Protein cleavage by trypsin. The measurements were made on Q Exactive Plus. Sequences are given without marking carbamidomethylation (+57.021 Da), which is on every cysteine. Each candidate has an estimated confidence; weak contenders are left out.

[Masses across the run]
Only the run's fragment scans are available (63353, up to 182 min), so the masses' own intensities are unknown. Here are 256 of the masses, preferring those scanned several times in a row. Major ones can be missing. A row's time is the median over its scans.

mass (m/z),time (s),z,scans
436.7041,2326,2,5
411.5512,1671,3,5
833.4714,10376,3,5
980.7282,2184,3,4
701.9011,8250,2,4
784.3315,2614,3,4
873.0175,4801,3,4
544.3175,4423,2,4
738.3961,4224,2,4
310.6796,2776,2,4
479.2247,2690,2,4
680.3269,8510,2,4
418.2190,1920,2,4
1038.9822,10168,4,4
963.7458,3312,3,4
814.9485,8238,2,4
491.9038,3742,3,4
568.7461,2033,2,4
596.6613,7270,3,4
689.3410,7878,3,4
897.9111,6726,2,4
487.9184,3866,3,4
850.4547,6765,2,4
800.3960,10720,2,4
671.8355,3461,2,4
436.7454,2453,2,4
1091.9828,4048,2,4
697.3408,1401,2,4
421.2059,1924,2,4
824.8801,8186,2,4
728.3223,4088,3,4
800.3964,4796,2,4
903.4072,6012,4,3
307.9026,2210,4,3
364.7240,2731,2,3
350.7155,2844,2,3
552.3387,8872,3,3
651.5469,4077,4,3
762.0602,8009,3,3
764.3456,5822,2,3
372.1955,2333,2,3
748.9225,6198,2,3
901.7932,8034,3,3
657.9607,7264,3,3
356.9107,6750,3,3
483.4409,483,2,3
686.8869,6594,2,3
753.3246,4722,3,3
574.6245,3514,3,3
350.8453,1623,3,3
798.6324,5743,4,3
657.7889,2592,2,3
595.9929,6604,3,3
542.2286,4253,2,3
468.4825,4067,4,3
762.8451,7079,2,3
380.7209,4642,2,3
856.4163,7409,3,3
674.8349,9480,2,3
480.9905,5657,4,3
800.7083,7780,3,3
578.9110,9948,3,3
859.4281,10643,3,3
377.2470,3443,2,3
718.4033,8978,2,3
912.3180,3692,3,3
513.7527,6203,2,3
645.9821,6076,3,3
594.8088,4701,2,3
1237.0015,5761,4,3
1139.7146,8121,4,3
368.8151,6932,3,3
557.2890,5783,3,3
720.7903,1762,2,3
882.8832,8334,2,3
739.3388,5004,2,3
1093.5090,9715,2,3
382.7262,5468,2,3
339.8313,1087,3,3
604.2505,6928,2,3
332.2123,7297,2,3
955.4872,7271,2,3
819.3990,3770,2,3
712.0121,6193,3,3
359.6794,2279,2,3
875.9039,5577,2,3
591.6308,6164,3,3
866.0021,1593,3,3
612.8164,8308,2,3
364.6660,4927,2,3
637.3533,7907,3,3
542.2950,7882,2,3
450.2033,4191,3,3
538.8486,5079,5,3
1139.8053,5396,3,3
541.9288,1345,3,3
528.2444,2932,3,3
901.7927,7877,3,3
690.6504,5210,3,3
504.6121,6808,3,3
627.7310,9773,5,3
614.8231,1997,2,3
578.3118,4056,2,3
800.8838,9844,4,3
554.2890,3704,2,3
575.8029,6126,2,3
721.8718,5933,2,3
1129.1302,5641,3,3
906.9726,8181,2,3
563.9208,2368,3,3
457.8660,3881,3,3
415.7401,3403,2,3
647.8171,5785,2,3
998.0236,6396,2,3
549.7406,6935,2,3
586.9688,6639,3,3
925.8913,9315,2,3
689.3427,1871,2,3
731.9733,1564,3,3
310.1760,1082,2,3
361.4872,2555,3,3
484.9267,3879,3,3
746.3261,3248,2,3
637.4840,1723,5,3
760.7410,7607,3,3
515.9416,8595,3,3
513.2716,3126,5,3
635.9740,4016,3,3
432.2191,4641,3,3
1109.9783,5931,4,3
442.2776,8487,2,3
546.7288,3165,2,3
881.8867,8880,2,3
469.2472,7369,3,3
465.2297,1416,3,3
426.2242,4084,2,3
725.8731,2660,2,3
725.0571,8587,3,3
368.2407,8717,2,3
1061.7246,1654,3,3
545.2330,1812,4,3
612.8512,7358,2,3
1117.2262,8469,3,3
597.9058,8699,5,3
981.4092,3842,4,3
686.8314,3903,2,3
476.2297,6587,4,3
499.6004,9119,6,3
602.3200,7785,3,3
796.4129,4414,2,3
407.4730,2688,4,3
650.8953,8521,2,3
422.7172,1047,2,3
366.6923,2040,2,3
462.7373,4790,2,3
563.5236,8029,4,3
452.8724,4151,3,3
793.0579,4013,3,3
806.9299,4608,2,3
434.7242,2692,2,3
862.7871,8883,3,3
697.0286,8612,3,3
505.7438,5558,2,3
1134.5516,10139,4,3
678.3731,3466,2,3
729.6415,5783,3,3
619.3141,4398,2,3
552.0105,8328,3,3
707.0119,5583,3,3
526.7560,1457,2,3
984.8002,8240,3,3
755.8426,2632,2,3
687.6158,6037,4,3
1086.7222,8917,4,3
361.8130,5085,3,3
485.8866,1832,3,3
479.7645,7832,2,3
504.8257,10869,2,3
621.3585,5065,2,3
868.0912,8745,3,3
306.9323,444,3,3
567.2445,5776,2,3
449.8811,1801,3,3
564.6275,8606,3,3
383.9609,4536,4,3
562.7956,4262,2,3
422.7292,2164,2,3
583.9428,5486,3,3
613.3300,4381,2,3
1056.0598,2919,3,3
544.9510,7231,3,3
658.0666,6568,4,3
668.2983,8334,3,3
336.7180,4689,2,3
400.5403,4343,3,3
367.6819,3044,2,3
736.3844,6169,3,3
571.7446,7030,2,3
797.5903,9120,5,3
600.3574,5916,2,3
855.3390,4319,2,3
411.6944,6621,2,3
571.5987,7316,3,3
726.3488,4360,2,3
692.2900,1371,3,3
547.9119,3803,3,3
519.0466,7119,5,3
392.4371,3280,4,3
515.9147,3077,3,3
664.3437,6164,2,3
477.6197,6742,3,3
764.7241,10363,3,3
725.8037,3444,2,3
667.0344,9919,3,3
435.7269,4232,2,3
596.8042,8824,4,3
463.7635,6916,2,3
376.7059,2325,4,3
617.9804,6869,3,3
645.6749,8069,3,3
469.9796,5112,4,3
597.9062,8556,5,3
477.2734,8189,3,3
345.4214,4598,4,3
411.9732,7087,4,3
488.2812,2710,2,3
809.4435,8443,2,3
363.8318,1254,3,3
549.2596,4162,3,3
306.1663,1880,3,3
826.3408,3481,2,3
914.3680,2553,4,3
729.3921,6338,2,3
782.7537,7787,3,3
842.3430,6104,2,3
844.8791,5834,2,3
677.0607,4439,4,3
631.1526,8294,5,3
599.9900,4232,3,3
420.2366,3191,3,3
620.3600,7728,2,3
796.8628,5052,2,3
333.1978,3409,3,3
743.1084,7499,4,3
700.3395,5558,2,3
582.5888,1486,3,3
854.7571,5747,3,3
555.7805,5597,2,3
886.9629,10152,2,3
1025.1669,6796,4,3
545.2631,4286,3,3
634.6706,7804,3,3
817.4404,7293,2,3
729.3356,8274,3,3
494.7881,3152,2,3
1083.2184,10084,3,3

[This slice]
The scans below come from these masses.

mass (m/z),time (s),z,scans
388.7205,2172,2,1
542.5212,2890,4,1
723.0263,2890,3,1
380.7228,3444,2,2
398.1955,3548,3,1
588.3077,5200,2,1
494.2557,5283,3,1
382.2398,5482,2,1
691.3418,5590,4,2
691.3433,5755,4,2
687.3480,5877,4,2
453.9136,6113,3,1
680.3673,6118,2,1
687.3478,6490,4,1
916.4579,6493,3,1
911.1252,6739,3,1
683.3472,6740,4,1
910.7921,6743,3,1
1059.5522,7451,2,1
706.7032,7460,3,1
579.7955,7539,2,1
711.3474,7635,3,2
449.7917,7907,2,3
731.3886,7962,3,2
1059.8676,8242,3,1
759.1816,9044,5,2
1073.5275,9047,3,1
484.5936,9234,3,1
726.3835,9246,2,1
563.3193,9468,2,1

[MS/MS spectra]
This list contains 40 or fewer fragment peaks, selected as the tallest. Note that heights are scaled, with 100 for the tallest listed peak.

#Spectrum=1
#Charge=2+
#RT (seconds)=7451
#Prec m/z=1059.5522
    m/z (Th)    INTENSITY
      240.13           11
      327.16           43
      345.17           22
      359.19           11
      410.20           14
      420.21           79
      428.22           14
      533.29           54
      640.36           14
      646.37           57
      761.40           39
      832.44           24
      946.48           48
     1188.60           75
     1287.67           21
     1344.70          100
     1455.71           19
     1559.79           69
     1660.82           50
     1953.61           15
Assignment: LSGSLTSQGVELNADILGTDK (99%)
Fragment ions: 1344.70 y13, 420.21 y4, 1188.60 y11, 1559.79 y15, 646.37 y6, 533.29 y5, 1660.82 y16, 946.48 y9, 327.16 b4-H2O, 761.40 y7, 832.44 y8, 345.17 b4, 1287.67 y12, 359.19 internal GSLT, 240.13 b3-H2O

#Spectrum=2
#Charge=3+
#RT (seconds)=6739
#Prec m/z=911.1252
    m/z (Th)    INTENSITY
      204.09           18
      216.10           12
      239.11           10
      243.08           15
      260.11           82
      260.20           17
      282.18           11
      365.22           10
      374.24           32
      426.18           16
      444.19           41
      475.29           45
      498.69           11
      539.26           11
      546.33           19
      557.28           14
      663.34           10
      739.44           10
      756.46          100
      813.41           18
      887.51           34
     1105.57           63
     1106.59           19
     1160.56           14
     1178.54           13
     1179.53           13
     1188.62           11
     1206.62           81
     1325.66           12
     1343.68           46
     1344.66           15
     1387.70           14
Assignment: MQTTIKENVDNLHTSMMPLATNLK as its M+1 isotope (90%)
Fragment ions: 756.46 y7, 260.11 b2, 1206.62 y11, 1105.57 y10, 1343.68 y12, 475.29 y4, 444.19 b4-H2O, 887.51 y8, 374.24 y3, 546.33 y5, 813.41 b14²⁺, 260.20 y2, 243.08 b2-NH3, 1160.56 b10, 557.28 b5-H2O, 1387.70 b12, 216.10 internal TN, 1325.66 y12-H2O, 1188.62 y11-H2O, 282.18 internal PLA, 663.34 y12-H2O²⁺, 239.11 internal HT, 739.44 y7-NH3

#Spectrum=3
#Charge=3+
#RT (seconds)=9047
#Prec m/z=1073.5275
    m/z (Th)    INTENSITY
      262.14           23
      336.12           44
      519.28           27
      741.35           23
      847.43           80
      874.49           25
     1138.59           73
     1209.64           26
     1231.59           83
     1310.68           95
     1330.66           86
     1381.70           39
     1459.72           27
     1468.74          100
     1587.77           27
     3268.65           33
Assignment: [+43.0058]-YELELRPTGEVEQYSATATYELLKEDK (75%); other (25%)
Fragment ions: 1468.74 y13, 1310.68 y11, 1330.66 b11, 1231.59 b10, 847.43 b6, 1138.59 y9, 336.12 b2, 1381.70 y12, 1459.72 b12, 519.28 y4, 1587.77 b13, 1209.64 y10, 874.49 y7, 262.14 y2

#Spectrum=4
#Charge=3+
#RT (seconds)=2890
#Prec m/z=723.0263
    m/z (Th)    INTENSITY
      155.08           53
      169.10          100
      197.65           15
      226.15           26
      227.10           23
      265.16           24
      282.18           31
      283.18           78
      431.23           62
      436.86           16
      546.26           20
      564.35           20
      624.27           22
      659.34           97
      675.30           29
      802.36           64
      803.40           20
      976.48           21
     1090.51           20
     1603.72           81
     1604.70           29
Assignment: GPKPALPEGTEDTAKEDAANR (90%)
Fragment ions: 169.10 internal PA, 1603.72 y15, 283.18 b3, 802.36 y15²⁺, 431.23 y4, 155.08 b2, 282.18 internal PAL, 675.30 y6, 226.15 internal PK, 265.16 b3-H2O, 227.10 internal PE, 803.40 y7, 564.35 b6, 546.26 y5, 1090.51 y10

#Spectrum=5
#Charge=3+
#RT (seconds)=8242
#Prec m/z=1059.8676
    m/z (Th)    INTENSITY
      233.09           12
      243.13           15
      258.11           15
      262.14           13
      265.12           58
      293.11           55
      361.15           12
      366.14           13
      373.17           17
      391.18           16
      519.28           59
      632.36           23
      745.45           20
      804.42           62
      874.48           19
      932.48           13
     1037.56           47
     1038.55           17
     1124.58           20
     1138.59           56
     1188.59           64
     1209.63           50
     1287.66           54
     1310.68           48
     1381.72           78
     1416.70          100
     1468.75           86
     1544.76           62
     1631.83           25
Assignment: YELELRPTGEVEQYSATATYELLKEDK as its M+2 isotope (99%)
Fragment ions: 1416.70 b12, 1468.75 y13, 1381.72 y12, 1188.59 b10, 1544.76 b13, 804.42 b6, 519.28 y4, 265.12 a2, 1138.59 y9, 293.11 b2, 1287.66 b11, 1209.63 y10, 1310.68 y11, 1037.56 y8, 632.36 y5, 745.45 y6, 874.48 y7, 373.17 y3-H2O, 391.18 y3, 258.11 internal EQ, 243.13 internal EL, 262.14 y2

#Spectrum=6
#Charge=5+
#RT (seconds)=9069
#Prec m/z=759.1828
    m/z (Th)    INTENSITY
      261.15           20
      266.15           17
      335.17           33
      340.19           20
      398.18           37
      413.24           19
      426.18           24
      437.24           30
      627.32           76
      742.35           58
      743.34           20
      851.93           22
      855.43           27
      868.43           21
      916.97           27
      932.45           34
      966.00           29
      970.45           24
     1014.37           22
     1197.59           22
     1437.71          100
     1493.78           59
Assignment: LIDALESHRDTWPPACPPLEPAKLNDIDGFFTR (90%)
Fragment ions: 1437.71 b12, 627.32 y5, 1493.78 y13, 742.35 y6, 437.24 internal PPLE, 855.43 y7, 916.97 y16²⁺, 426.18 internal PPAC, 970.45 y8, 1197.59 y10, 851.93 b15²⁺, 868.43 y15²⁺, 340.19 internal PLE, 413.24 b4, 266.15 internal PPA

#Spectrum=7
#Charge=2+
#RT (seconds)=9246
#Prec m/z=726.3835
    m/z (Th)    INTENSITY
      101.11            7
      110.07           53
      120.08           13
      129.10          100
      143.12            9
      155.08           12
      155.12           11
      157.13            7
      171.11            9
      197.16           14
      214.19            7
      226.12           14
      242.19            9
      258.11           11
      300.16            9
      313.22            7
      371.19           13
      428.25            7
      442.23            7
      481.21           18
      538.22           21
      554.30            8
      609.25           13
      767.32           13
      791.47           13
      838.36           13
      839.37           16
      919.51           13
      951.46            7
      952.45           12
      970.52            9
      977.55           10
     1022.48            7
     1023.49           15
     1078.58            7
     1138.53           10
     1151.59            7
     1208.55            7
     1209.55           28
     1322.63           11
Assignment: GASASTWLTAFALR (60%); other (40%)
Fragment ions: 120.08 imm(F), 791.47 y7, 977.55 y8, 1078.58 y9

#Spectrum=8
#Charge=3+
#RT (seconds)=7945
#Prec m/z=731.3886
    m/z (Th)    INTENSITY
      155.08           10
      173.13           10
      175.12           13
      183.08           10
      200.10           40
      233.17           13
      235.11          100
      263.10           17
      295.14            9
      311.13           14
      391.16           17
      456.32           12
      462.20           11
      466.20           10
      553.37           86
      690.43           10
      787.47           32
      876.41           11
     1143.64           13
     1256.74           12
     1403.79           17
Assignment: DFQAQAQFLELNPHPPVLK (99%)
Fragment ions: 235.11 a2, 553.37 y5, 200.10 internal QA, 787.47 y7, 391.16 b3, 263.10 b2, 1403.79 y12, 1143.64 y10, 456.32 y4, 1256.74 y11, 462.20 b4, 690.43 y6

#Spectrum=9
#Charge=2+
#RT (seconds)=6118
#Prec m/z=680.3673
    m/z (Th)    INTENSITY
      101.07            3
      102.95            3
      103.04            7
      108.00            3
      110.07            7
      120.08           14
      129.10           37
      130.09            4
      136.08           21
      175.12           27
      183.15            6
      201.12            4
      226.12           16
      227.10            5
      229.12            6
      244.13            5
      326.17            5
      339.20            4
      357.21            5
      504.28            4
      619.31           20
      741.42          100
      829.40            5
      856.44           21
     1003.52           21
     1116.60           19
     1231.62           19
Assignment: KDLFDPIIQDR (99%)
Fragment ions: 741.42 y6, 175.12 y1, 1003.52 y8, 856.44 y7, 619.31 b5, 1116.60 y9, 1231.62 y10, 226.12 b2-H2O, 120.08 imm(F), 229.12 internal DL, 227.10 b2-NH3, 326.17 internal DPI, 244.13 b2, 357.21 b3, 201.12 internal DL-CO, 339.20 b3-H2O, 504.28 b4, 101.07 imm(Q)

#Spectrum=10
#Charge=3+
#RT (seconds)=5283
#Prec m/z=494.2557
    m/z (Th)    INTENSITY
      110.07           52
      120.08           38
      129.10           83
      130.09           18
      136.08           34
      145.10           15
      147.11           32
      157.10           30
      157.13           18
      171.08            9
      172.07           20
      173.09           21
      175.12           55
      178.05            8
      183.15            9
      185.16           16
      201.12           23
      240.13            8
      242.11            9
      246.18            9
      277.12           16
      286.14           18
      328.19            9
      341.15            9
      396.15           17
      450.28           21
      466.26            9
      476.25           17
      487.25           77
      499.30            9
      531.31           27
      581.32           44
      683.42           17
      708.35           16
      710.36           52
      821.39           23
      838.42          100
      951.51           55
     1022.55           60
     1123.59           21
Assignment: VGNSTAIQEMFKR (99%)
Fragment ions: 838.42 y6, 129.10 a2, 1022.55 y8, 175.12 y1, 951.51 y7, 710.36 y5, 581.32 y4, 120.08 imm(F), 157.10 b2, 821.39 y6-NH3, 1123.59 y9, 173.09 internal TA, 450.28 y3, 172.07 internal GN, 145.10 internal TA-CO, 341.15 b4-NH3

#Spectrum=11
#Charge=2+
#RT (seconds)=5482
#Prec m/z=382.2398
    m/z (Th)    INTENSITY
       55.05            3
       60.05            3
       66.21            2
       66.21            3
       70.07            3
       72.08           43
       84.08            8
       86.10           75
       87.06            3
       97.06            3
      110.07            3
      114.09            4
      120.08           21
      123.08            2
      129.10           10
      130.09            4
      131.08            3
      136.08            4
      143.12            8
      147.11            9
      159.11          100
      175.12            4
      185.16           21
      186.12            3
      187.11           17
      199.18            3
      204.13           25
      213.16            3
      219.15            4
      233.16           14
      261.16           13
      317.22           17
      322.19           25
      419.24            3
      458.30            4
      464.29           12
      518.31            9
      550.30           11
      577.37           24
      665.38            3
Assignment: SVLFLGK (90%)
Fragment ions: 159.11 a2, 86.10 imm(L/I), 72.08 imm(V), 204.13 y2, 577.37 y5, 120.08 imm(F), 185.16 internal VL-CO, 317.22 y3, 187.11 b2, 233.16 internal LF-CO, 261.16 internal LF, 464.29 y4, 129.10 y1-H2O, 147.11 y1, 84.08 imm(K-NH3), 130.09 y1-NH3, 213.16 internal VL, 60.05 a1, 186.12 y2-H2O

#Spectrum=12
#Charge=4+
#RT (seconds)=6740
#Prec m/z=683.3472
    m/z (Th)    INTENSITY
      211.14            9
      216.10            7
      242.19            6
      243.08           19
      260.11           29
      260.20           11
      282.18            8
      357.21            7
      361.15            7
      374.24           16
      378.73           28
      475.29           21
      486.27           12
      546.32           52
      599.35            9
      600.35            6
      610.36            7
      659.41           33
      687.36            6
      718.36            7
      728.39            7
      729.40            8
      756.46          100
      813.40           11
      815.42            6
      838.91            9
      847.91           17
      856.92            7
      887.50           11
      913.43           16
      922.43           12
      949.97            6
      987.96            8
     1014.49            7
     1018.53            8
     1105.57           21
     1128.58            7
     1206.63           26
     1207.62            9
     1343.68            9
Assignment: MQTTIKENVDNLHTSMMPLATNLK (99%)
Fragment ions: 756.46 y7, 546.32 y5, 659.41 y6, 260.11 b2, 378.73 y7²⁺, 1206.63 y11, 1105.57 y10, 475.29 y4, 243.08 b2-NH3, 847.91 b15-H2O²⁺, 374.24 y3, 913.43 b16-H2O²⁺, 486.27 y13³⁺, 922.43 b16²⁺, 813.40 b14²⁺, 887.50 y8, 260.20 y2, 211.14 internal PL, 1343.68 y12, 282.18 internal PLA, 1018.53 y9, 987.96 b17²⁺, 610.36 internal PLATNL, 856.92 b15²⁺, 216.10 internal TN, 361.15 b3, 357.21 y3-NH3, 1014.49 y18²⁺, 242.19 y2-H2O, 949.97 y17²⁺

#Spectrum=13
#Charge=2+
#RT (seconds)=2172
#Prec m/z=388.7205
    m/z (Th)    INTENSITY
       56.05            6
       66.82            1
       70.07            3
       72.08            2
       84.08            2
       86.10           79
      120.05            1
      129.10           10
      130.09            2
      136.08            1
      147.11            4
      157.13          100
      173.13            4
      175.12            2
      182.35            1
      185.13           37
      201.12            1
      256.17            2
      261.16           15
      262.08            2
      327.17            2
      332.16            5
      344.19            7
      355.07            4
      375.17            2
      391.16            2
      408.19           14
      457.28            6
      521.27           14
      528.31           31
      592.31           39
Assignment: ALALM[+15.9949]NK (99%)
Fragment ions: 157.13 a2, 86.10 imm(L/I), 592.31 y5, 185.13 b2, 528.31 y5-CH4SO, 261.16 y2, 408.19 y3, 521.27 y4, 129.10 y1-H2O, 344.19 y3-CH4SO, 457.28 y4-CH4SO, 332.16 internal ALM[+15.9949], 147.11 y1, 262.08 internal M[+15.9949]N, 256.17 b3, 391.16 y3-NH3, 130.09 y1-NH3, 84.08 imm(K-NH3), 375.17 internal LM[+15.9949]N

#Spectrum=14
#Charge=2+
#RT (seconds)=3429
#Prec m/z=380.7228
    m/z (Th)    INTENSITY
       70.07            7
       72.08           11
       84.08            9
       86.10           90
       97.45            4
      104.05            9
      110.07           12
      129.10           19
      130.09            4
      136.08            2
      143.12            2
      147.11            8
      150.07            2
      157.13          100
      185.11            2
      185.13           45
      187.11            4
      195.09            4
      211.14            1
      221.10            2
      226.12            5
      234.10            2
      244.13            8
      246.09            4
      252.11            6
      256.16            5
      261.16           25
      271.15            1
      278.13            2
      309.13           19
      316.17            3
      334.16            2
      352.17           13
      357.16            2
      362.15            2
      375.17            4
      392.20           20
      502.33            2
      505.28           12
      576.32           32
Against scan 13, the neutral mass is about 16.00 Da lighter. The peaks in common include that scan's b2, b3, y1 and y2. Shifted by that mass: that scan's y3 to 392.20, y4 to 505.28, y5 to 576.32.
Assignment: ALALMNK (98%)
Fragment ions: 157.13 a2, 86.10 imm(L/I), 185.13 b2, 576.32 y5, 261.16 y2, 392.20 y3, 129.10 y1-H2O, 505.28 y4, 84.08 imm(K-NH3), 104.05 imm(M), 244.13 y2-NH3, 147.11 y1, 256.16 b3, 130.09 y1-NH3, 246.09 internal MN, 375.17 y3-NH3, 316.17 internal ALM

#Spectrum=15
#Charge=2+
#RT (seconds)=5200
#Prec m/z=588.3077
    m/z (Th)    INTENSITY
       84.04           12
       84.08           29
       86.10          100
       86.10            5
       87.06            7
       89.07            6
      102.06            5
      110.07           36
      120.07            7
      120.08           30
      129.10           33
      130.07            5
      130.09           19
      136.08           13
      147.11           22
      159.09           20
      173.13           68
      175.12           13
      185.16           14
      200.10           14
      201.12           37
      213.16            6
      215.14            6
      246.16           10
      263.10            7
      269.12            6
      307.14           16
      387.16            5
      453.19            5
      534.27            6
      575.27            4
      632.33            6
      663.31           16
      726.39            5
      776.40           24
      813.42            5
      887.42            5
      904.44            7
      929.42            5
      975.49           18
Assignment: SLAQLENLCK (99%)
Fragment ions: 86.10 imm(L/I), 173.13 a2, 201.12 b2, 129.10 y1-H2O, 84.08 imm(K-NH3), 776.40 y6, 147.11 y1, 130.09 y1-NH3, 975.49 y8, 663.31 y5, 307.14 y2, 200.10 internal AQ, 84.04 imm(E-H2O), 87.06 imm(N), 904.44 y7, 534.27 y4, 887.42 y7-NH3, 102.06 imm(E)

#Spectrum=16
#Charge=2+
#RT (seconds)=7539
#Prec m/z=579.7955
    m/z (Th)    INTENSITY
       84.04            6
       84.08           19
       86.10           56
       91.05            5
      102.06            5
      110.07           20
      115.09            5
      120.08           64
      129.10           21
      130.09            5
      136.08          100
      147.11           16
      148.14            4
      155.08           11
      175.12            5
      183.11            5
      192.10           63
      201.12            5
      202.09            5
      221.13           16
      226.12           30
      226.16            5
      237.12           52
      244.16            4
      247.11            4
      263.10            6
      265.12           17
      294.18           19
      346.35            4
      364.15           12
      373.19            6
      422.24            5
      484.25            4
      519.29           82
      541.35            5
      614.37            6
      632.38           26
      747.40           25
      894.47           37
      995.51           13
Assignment: YTFDLPQFK (99%)
Fragment ions: 136.08 imm(Y), 519.29 y4, 120.08 imm(F), 86.10 imm(L/I), 237.12 a2, 894.47 y7, 226.12 internal PQ, 632.38 y5, 747.40 y6, 129.10 y1-H2O, 84.08 imm(K-NH3), 294.18 y2, 265.12 b2, 147.11 y1, 995.51 y8, 364.15 internal TFD, 84.04 imm(Q-NH3), 263.10 internal FD, 373.19 internal PQF, 422.24 y3, 130.09 y1-NH3, 247.11 b2-H2O

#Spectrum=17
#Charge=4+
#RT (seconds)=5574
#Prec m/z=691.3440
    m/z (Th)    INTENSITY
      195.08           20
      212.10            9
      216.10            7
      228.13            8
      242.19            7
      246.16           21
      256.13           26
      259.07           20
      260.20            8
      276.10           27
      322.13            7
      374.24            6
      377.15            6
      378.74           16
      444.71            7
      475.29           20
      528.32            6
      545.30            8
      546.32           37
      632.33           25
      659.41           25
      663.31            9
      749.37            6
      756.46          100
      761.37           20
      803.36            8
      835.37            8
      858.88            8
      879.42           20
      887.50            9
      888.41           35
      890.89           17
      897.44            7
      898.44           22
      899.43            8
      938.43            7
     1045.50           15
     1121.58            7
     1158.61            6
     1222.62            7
Compared with scan 12, this peptide measures about 31.99 Da heavier. Shared peaks include scan 12's y2, y3, y4, y5, y6, y7, y7²⁺ and y8. Shifted by that mass, divided by the ion's charge: that scan's b16²⁺ to 938.43.
Assignment: M[+15.9949]QTTIKENVDNLHTSM[+15.9949]MPLATNLK (90%)
Fragment ions: 756.46 y7, 546.32 y5, 276.10 b2, 659.41 y6, 259.07 b2-NH3, 475.29 y4, 378.74 y7²⁺, 887.50 y8, 212.10 b2-CH4SO, 228.13 internal NL, 260.20 y2, 242.19 y2-H2O, 938.43 b16²⁺, 1121.58 y10, 1222.62 y11, 216.10 internal TN, 1158.61 y11-CH4SO, 528.32 y5-H2O, 377.15 b3, 374.24 y3

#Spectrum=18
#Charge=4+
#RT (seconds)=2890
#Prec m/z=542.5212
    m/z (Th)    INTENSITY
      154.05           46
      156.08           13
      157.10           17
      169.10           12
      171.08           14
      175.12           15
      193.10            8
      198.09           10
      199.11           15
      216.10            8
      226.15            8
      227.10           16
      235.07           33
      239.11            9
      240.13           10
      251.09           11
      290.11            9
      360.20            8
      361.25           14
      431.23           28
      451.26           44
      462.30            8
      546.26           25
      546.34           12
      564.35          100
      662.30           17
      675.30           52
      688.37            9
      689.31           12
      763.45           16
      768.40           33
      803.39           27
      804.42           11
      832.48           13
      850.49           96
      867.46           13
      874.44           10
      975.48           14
The same neutral mass as scan 4, in a different charge state and at about the same time. The peaks in common include scan 4's b6, y4, y5, y6 and y7.
Assignment: GPKPALPEGTEDTAKEDAANR (99%)
Fragment ions: 564.35 b6, 675.30 y6, 451.26 b5, 431.23 y4, 803.39 y7, 546.26 y5, 227.10 internal PE, 175.12 y1, 199.11 internal PE-CO, 975.48 y9, 169.10 internal PA, 546.34 b6-H2O, 689.31 y13²⁺, 874.44 y8, 360.20 y3, 226.15 internal PK

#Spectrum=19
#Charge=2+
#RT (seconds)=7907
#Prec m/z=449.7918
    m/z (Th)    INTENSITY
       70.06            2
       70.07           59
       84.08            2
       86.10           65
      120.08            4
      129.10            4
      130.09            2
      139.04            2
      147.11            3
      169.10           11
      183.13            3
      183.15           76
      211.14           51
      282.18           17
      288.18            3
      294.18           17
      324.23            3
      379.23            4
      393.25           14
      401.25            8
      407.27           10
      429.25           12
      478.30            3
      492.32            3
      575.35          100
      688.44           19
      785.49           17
Assignment: LPLPALFK (99%)
Fragment ions: 575.35 y5, 183.15 a2, 86.10 imm(L/I), 70.07 imm(P), 211.14 b2, 688.44 y6, 785.49 y7, 294.18 y2, 282.18 internal LPA, 393.25 y7²⁺, 429.25 internal PALF, 169.10 internal PA, 407.27 y3, 379.23 internal PLPA, 129.10 y1-H2O, 120.08 imm(F), 147.11 y1, 492.32 b5, 478.30 y4, 324.23 b3, 288.18 y5²⁺, 84.08 imm(K-NH3), 130.09 y1-NH3

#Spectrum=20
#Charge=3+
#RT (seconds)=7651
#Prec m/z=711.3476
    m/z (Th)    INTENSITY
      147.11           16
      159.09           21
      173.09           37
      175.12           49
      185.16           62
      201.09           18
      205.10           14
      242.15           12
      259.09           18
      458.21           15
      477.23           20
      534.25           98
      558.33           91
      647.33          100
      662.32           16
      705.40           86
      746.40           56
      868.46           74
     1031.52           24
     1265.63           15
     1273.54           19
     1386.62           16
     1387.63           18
Assignment: AEETGEHLYWGLVLGSQDK (90%)
Fragment ions: 647.33 y6, 534.25 y5, 746.40 y7, 173.09 a2, 159.09 imm(W), 477.23 y4, 1273.54 b11, 201.09 b2, 259.09 internal EE, 1387.63 b12 13C, 147.11 y1, 1386.62 b12

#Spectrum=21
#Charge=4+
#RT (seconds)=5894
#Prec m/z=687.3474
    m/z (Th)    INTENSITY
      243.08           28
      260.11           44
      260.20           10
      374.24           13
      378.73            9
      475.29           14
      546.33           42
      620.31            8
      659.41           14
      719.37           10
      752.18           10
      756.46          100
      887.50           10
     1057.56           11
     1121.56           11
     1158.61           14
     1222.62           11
Compared with scan 17, the neutral mass is about 15.99 Da lighter. Shared peaks include that scan's y4, y5, y6, y7, y7²⁺, y8, y10 and y11. Shifted by that mass: that scan's b2 to 260.11.
Assignment: MQTTIKENVDNLHTSM[+15.9949]MPLATNLK (80%); MQTTIKENVDNLHTSMM[+15.9949]PLATNLK (10%)
The peaks do not settle the modification site.
Fragment ions for the leading candidate: 756.46 y7, 260.11 b2, 546.33 y5, 243.08 b2-NH3, 659.41 y6, 475.29 y4, 374.24 y3, 1121.56 y10, 1222.62 y11, 887.50 y8, 260.20 y2, 378.73 y7²⁺

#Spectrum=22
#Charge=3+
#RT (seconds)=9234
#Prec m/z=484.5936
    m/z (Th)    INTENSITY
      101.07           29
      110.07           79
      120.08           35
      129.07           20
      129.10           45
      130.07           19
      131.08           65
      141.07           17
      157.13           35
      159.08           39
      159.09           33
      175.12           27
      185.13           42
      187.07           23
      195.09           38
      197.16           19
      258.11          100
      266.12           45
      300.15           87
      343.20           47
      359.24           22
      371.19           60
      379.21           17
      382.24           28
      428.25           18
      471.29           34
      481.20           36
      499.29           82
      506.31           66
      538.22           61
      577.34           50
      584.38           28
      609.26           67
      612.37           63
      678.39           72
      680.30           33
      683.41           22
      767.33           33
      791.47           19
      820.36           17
Assignment: GASASTWLTAFALR (99%)
Fragment ions: 678.39 y6, 506.31 y4, 577.34 y5, 120.08 imm(F), 159.09 imm(W), 101.07 a2, 175.12 y1, 359.24 y3, 129.07 b2, 791.47 y7

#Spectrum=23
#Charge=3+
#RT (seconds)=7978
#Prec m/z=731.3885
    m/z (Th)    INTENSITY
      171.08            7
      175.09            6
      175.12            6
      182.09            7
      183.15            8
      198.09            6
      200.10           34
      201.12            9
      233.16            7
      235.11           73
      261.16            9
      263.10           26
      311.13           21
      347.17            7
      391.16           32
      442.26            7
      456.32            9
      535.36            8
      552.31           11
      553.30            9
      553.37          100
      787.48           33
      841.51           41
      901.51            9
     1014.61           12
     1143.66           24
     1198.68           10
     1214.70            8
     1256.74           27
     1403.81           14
The same precursor as scan 8. The peaks in common include scan 8's b2, b3, y4, y5, y7, y10, y11 and y12.
Assignment: DFQAQAQFLELNPHPPVLK (99%)
Fragment ions: 553.37 y5, 235.11 a2, 200.10 internal QA, 787.48 y7, 391.16 b3, 1256.74 y11, 263.10 b2, 1143.66 y10, 1403.81 y12, 1014.61 y9, 261.16 internal FL, 901.51 y8, 456.32 y4, 233.16 internal FL-CO, 347.17 internal FQA

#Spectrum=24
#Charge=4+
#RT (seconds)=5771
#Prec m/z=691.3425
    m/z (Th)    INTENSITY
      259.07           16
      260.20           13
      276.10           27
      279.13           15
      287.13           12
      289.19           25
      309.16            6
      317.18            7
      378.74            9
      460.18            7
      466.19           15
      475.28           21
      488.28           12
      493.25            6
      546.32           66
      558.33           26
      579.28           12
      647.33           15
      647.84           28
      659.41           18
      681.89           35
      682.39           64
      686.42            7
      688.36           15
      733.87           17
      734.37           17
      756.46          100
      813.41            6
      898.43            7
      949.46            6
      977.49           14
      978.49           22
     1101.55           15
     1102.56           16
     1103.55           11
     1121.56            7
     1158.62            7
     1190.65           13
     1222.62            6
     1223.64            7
The same precursor as scan 17, but 3 min later. A modification may sit on another residue here, which would move the fragments between the two sites. Shared peaks include scan 17's y2, y4, y5, y6, y7, y7²⁺, y10 and y11.
Assignment: M[+15.9949]QTTIKENVDNLHTSMM[+15.9949]PLATNLK (50%); M[+15.9949]QTTIKENVDNLHTSM[+15.9949]MPLATNLK (40%)
The peaks do not settle the modification site.
Fragment ions for the leading candidate: 756.46 y7, 546.32 y5, 276.10 b2, 475.28 y4, 659.41 y6, 259.07 b2-NH3, 260.20 y2, 287.13 internal ATN, 1103.55 y10-H2O, 378.74 y7²⁺, 1121.56 y10, 1158.62 y11-CH4SO, 460.18 b4-H2O, 1222.62 y11, 949.46 y17-NH3²⁺

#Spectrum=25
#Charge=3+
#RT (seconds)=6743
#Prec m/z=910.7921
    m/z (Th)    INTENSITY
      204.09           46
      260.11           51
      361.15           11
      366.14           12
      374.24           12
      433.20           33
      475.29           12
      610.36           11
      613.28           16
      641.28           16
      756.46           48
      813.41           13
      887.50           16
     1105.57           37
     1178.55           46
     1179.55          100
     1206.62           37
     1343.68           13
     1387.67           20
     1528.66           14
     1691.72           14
Same neutral mass as scan 12, at another charge and at about the same time. Recurring here: that scan's b14²⁺, y3, y4, y7, y8, y10, y11 and y12.
Assignment: MQTTIKENVDNLHTSMMPLATNLK (90%)
Fragment ions: 260.11 b2, 756.46 y7, 1206.62 y11, 1105.57 y10, 1387.67 b12, 887.50 y8, 1343.68 y12, 813.41 b14²⁺, 475.29 y4, 374.24 y3, 610.36 internal PLATNL, 361.15 b3

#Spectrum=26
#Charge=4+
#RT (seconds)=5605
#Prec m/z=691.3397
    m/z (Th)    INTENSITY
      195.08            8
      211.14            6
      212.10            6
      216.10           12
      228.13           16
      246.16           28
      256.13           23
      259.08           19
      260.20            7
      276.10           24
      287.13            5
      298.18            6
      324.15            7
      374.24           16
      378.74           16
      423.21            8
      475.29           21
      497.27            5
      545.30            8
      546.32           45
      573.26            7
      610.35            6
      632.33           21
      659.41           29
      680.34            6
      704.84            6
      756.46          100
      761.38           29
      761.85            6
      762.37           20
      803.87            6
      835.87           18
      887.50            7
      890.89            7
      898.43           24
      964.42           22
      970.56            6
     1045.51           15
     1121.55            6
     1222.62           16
The same precursor as scan 17. Shared peaks include that scan's y3, y4, y5, y6, y7, y7²⁺, y8 and y11.
Assignment: M[+15.9949]QTTIKENVDNLHTSM[+15.9949]MPLATNLK (85%); other (15%)
Fragment ions: 756.46 y7, 546.32 y5, 659.41 y6, 276.10 b2, 475.29 y4, 259.08 b2-NH3, 374.24 y3, 378.74 y7²⁺, 228.13 internal NL, 1222.62 y11, 216.10 internal TN, 887.50 y8, 573.26 b5-H2O, 260.20 y2, 680.34 y12²⁺, 212.10 b2-CH4SO, 211.14 internal PL, 610.35 internal PLATNL, 287.13 internal ATN, 497.27 internal PLATN

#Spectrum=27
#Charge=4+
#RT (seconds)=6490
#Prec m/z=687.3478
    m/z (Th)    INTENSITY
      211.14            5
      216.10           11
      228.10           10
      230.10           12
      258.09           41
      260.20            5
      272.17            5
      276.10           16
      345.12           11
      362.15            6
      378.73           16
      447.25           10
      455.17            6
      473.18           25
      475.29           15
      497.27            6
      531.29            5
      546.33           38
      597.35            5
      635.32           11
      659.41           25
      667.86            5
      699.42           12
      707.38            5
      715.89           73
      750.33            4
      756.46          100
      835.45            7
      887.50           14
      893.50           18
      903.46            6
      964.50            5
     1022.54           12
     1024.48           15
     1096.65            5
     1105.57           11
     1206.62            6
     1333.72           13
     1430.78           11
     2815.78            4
Against scan 26, this peptide measures about 15.97 Da lighter. The peaks in common include that scan's b2, y2, y4, y5, y6, y7, y7²⁺ and y8. Shifted by that mass: that scan's y11 to 1206.62.
Assignment: M[+15.9949]QTTIKENVDNLHTSMMPLATNLK (90%)
Fragment ions: 756.46 y7, 258.09 b2-H2O, 546.33 y5, 659.41 y6, 378.73 y7²⁺, 276.10 b2, 475.29 y4, 887.50 y8, 216.10 internal TN, 1105.57 y10, 497.27 internal PLATN, 1206.62 y11, 211.14 internal PL, 260.20 y2

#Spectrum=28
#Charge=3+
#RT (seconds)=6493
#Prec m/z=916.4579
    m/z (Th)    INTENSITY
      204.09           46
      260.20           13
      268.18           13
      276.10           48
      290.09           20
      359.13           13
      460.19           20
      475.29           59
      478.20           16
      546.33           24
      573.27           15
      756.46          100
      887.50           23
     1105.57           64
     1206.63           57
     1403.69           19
Assignment: M[+15.9949]QTTIKENVDNLHTSMMPLATNLK as its M+1 isotope (90%)
Fragment ions: 756.46 y7, 1105.57 y10, 475.29 y4, 1206.63 y11, 276.10 b2, 546.33 y5, 887.50 y8, 460.19 b4-H2O, 1403.69 b12, 478.20 b4, 573.27 b5-H2O, 260.20 y2

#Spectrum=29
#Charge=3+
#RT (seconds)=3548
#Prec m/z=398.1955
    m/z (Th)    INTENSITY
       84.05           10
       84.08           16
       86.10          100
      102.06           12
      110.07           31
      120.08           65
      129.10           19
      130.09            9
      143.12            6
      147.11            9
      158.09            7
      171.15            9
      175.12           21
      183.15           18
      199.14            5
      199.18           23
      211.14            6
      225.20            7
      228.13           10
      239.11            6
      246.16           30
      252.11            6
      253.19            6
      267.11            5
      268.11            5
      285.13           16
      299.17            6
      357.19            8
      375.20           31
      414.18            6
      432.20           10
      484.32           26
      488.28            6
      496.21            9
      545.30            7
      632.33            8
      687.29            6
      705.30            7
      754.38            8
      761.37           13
Assignment: FFHESGLEAR (98%)
Fragment ions: 86.10 imm(L/I), 120.08 imm(F), 375.20 y3, 110.07 imm(H), 246.16 y2, 175.12 y1, 285.13 internal FH, 761.37 y7, 102.06 imm(E), 432.20 b3, 84.05 imm(E-H2O), 357.19 y3-H2O, 632.33 y6, 545.30 y5, 705.30 b6, 158.09 y1-NH3, 687.29 b6-H2O, 488.28 y4, 239.11 internal HE-CO, 267.11 internal HE

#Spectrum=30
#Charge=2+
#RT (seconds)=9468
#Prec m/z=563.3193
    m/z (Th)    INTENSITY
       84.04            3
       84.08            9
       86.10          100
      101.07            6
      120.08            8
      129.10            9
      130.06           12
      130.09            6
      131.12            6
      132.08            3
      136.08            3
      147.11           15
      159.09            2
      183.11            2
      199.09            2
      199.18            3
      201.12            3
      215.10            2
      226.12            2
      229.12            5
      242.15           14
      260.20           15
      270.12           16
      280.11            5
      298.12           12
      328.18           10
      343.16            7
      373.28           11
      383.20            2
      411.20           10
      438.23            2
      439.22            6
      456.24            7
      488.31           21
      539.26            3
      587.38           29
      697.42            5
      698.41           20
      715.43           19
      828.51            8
Assignment: [-17.0265]-QWLQVDLLK (99%)
Fragment ions: 86.10 imm(L/I), 587.38 y5, 488.31 y4, 698.41 y6-NH3, 715.43 y6, 270.12 a2, 260.20 y2, 147.11 y1, 242.15 internal LQ, 298.12 b2, 373.28 y3, 328.18 internal VDL, 411.20 b3, 84.08 imm(K-NH3), 129.10 y1-H2O, 828.51 y7, 343.16 internal QVD, 456.24 internal LQVD, 130.09 y1-NH3, 101.07 imm(Q), 697.42 y6-H2O, 229.12 internal DL, 280.11 b2-H2O, 84.04 a1, 201.12 internal DL-CO, 539.26 b4, 383.20 a3, 215.10 internal VD, 159.09 imm(W)

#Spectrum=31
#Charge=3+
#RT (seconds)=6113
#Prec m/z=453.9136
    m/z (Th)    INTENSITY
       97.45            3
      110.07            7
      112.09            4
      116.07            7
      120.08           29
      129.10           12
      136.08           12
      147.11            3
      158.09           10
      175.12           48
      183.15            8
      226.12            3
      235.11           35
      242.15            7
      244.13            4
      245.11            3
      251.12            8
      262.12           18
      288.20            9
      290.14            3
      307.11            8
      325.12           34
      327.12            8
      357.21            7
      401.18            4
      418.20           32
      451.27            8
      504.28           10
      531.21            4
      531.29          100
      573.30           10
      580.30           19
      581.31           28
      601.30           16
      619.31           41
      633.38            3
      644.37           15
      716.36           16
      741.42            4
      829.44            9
Same neutral mass as scan 9, at another charge and at about the same time. Recurring here: scan 9's b2, b3, b4, b5, y1 and y6.
Assignment: KDLFDPIIQDR (99%)
Fragment ions: 531.29 y4, 175.12 y1, 619.31 b5, 418.20 y3, 120.08 imm(F), 716.36 b6, 601.30 b5-H2O, 644.37 y5, 504.28 b4, 158.09 y1-NH3, 829.44 b7, 242.15 internal IQ, 357.21 b3, 244.13 b2, 741.42 y6, 112.09 imm(R-NH3), 401.18 y3-NH3, 226.12 b2-H2O, 290.14 y2

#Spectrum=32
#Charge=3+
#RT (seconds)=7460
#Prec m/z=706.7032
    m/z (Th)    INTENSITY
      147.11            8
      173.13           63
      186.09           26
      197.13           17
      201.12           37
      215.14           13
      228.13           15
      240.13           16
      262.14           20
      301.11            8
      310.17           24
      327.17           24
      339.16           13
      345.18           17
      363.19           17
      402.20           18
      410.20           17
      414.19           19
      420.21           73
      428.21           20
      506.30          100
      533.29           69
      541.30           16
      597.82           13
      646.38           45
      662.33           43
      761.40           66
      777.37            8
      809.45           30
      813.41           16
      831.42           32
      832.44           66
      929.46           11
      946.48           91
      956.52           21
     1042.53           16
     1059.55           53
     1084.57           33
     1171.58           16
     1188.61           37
The same neutral mass as scan 1, at another charge and at about the same time. The peaks in common include that scan's b4, y4, y5, y6, y7, y8, y9 and y11.
Assignment: LSGSLTSQGVELNADILGTDK (99%)
Fragment ions: 946.48 y9, 420.21 y4, 533.29 y5, 761.40 y7, 832.44 y8, 173.13 a2, 1059.55 parent²⁺, 646.38 y6, 1188.61 y11, 201.12 b2, 831.42 b9, 186.09 internal QG, 327.17 b4-H2O, 428.21 internal ELNA, 262.14 y2, 414.19 internal QGVE, 402.20 y4-H2O, 363.19 y3, 345.18 b4, 197.13 internal LT-H2O, 541.30 b6-H2O, 1042.53 y10-NH3, 1171.58 y11-NH3, 813.41 b9-H2O, 240.13 b3-H2O, 228.13 internal LN, 215.14 internal LT, 929.46 y9-NH3, 147.11 y1, 301.11 internal NAD

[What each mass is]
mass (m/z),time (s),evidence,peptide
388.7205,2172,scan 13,ALALM[+15.9949]NK
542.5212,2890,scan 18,GPKPALPEGTEDTAKEDAANR
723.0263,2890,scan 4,GPKPALPEGTEDTAKEDAANR
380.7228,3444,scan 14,ALALMNK
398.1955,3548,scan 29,FFHESGLEAR
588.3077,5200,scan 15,SLAQLENLCK
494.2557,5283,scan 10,VGNSTAIQEMFKR
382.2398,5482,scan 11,SVLFLGK
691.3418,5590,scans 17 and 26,M[+15.9949]QTTIKENVDNLHTSM[+15.9949]MPLATNLK
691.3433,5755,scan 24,M[+15.9949]QTTIKENVDNLHTSMM[+15.9949]PLATNLK (site uncertain)
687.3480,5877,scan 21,MQTTIKENVDNLHTSM[+15.9949]MPLATNLK (site uncertain)
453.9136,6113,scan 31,KDLFDPIIQDR
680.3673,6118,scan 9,KDLFDPIIQDR
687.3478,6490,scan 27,M[+15.9949]QTTIKENVDNLHTSMMPLATNLK
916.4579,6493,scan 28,M[+15.9949]QTTIKENVDNLHTSMMPLATNLK as its M+1 isotope
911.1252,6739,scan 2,MQTTIKENVDNLHTSMMPLATNLK as its M+1 isotope
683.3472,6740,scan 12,MQTTIKENVDNLHTSMMPLATNLK
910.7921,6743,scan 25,MQTTIKENVDNLHTSMMPLATNLK
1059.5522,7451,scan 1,LSGSLTSQGVELNADILGTDK
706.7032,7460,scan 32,LSGSLTSQGVELNADILGTDK
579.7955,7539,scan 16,YTFDLPQFK
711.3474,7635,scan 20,AEETGEHLYWGLVLGSQDK
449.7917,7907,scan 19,LPLPALFK
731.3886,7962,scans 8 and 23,DFQAQAQFLELNPHPPVLK
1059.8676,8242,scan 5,YELELRPTGEVEQYSATATYELLKEDK as its M+2 isotope
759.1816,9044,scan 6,LIDALESHRDTWPPACPPLEPAKLNDIDGFFTR
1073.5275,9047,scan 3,[+43.0058]-YELELRPTGEVEQYSATATYELLKEDK (uncertain)
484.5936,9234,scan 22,GASASTWLTAFALR
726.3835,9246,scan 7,GASASTWLTAFALR (uncertain)
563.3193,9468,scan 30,[-17.0265]-QWLQVDLLK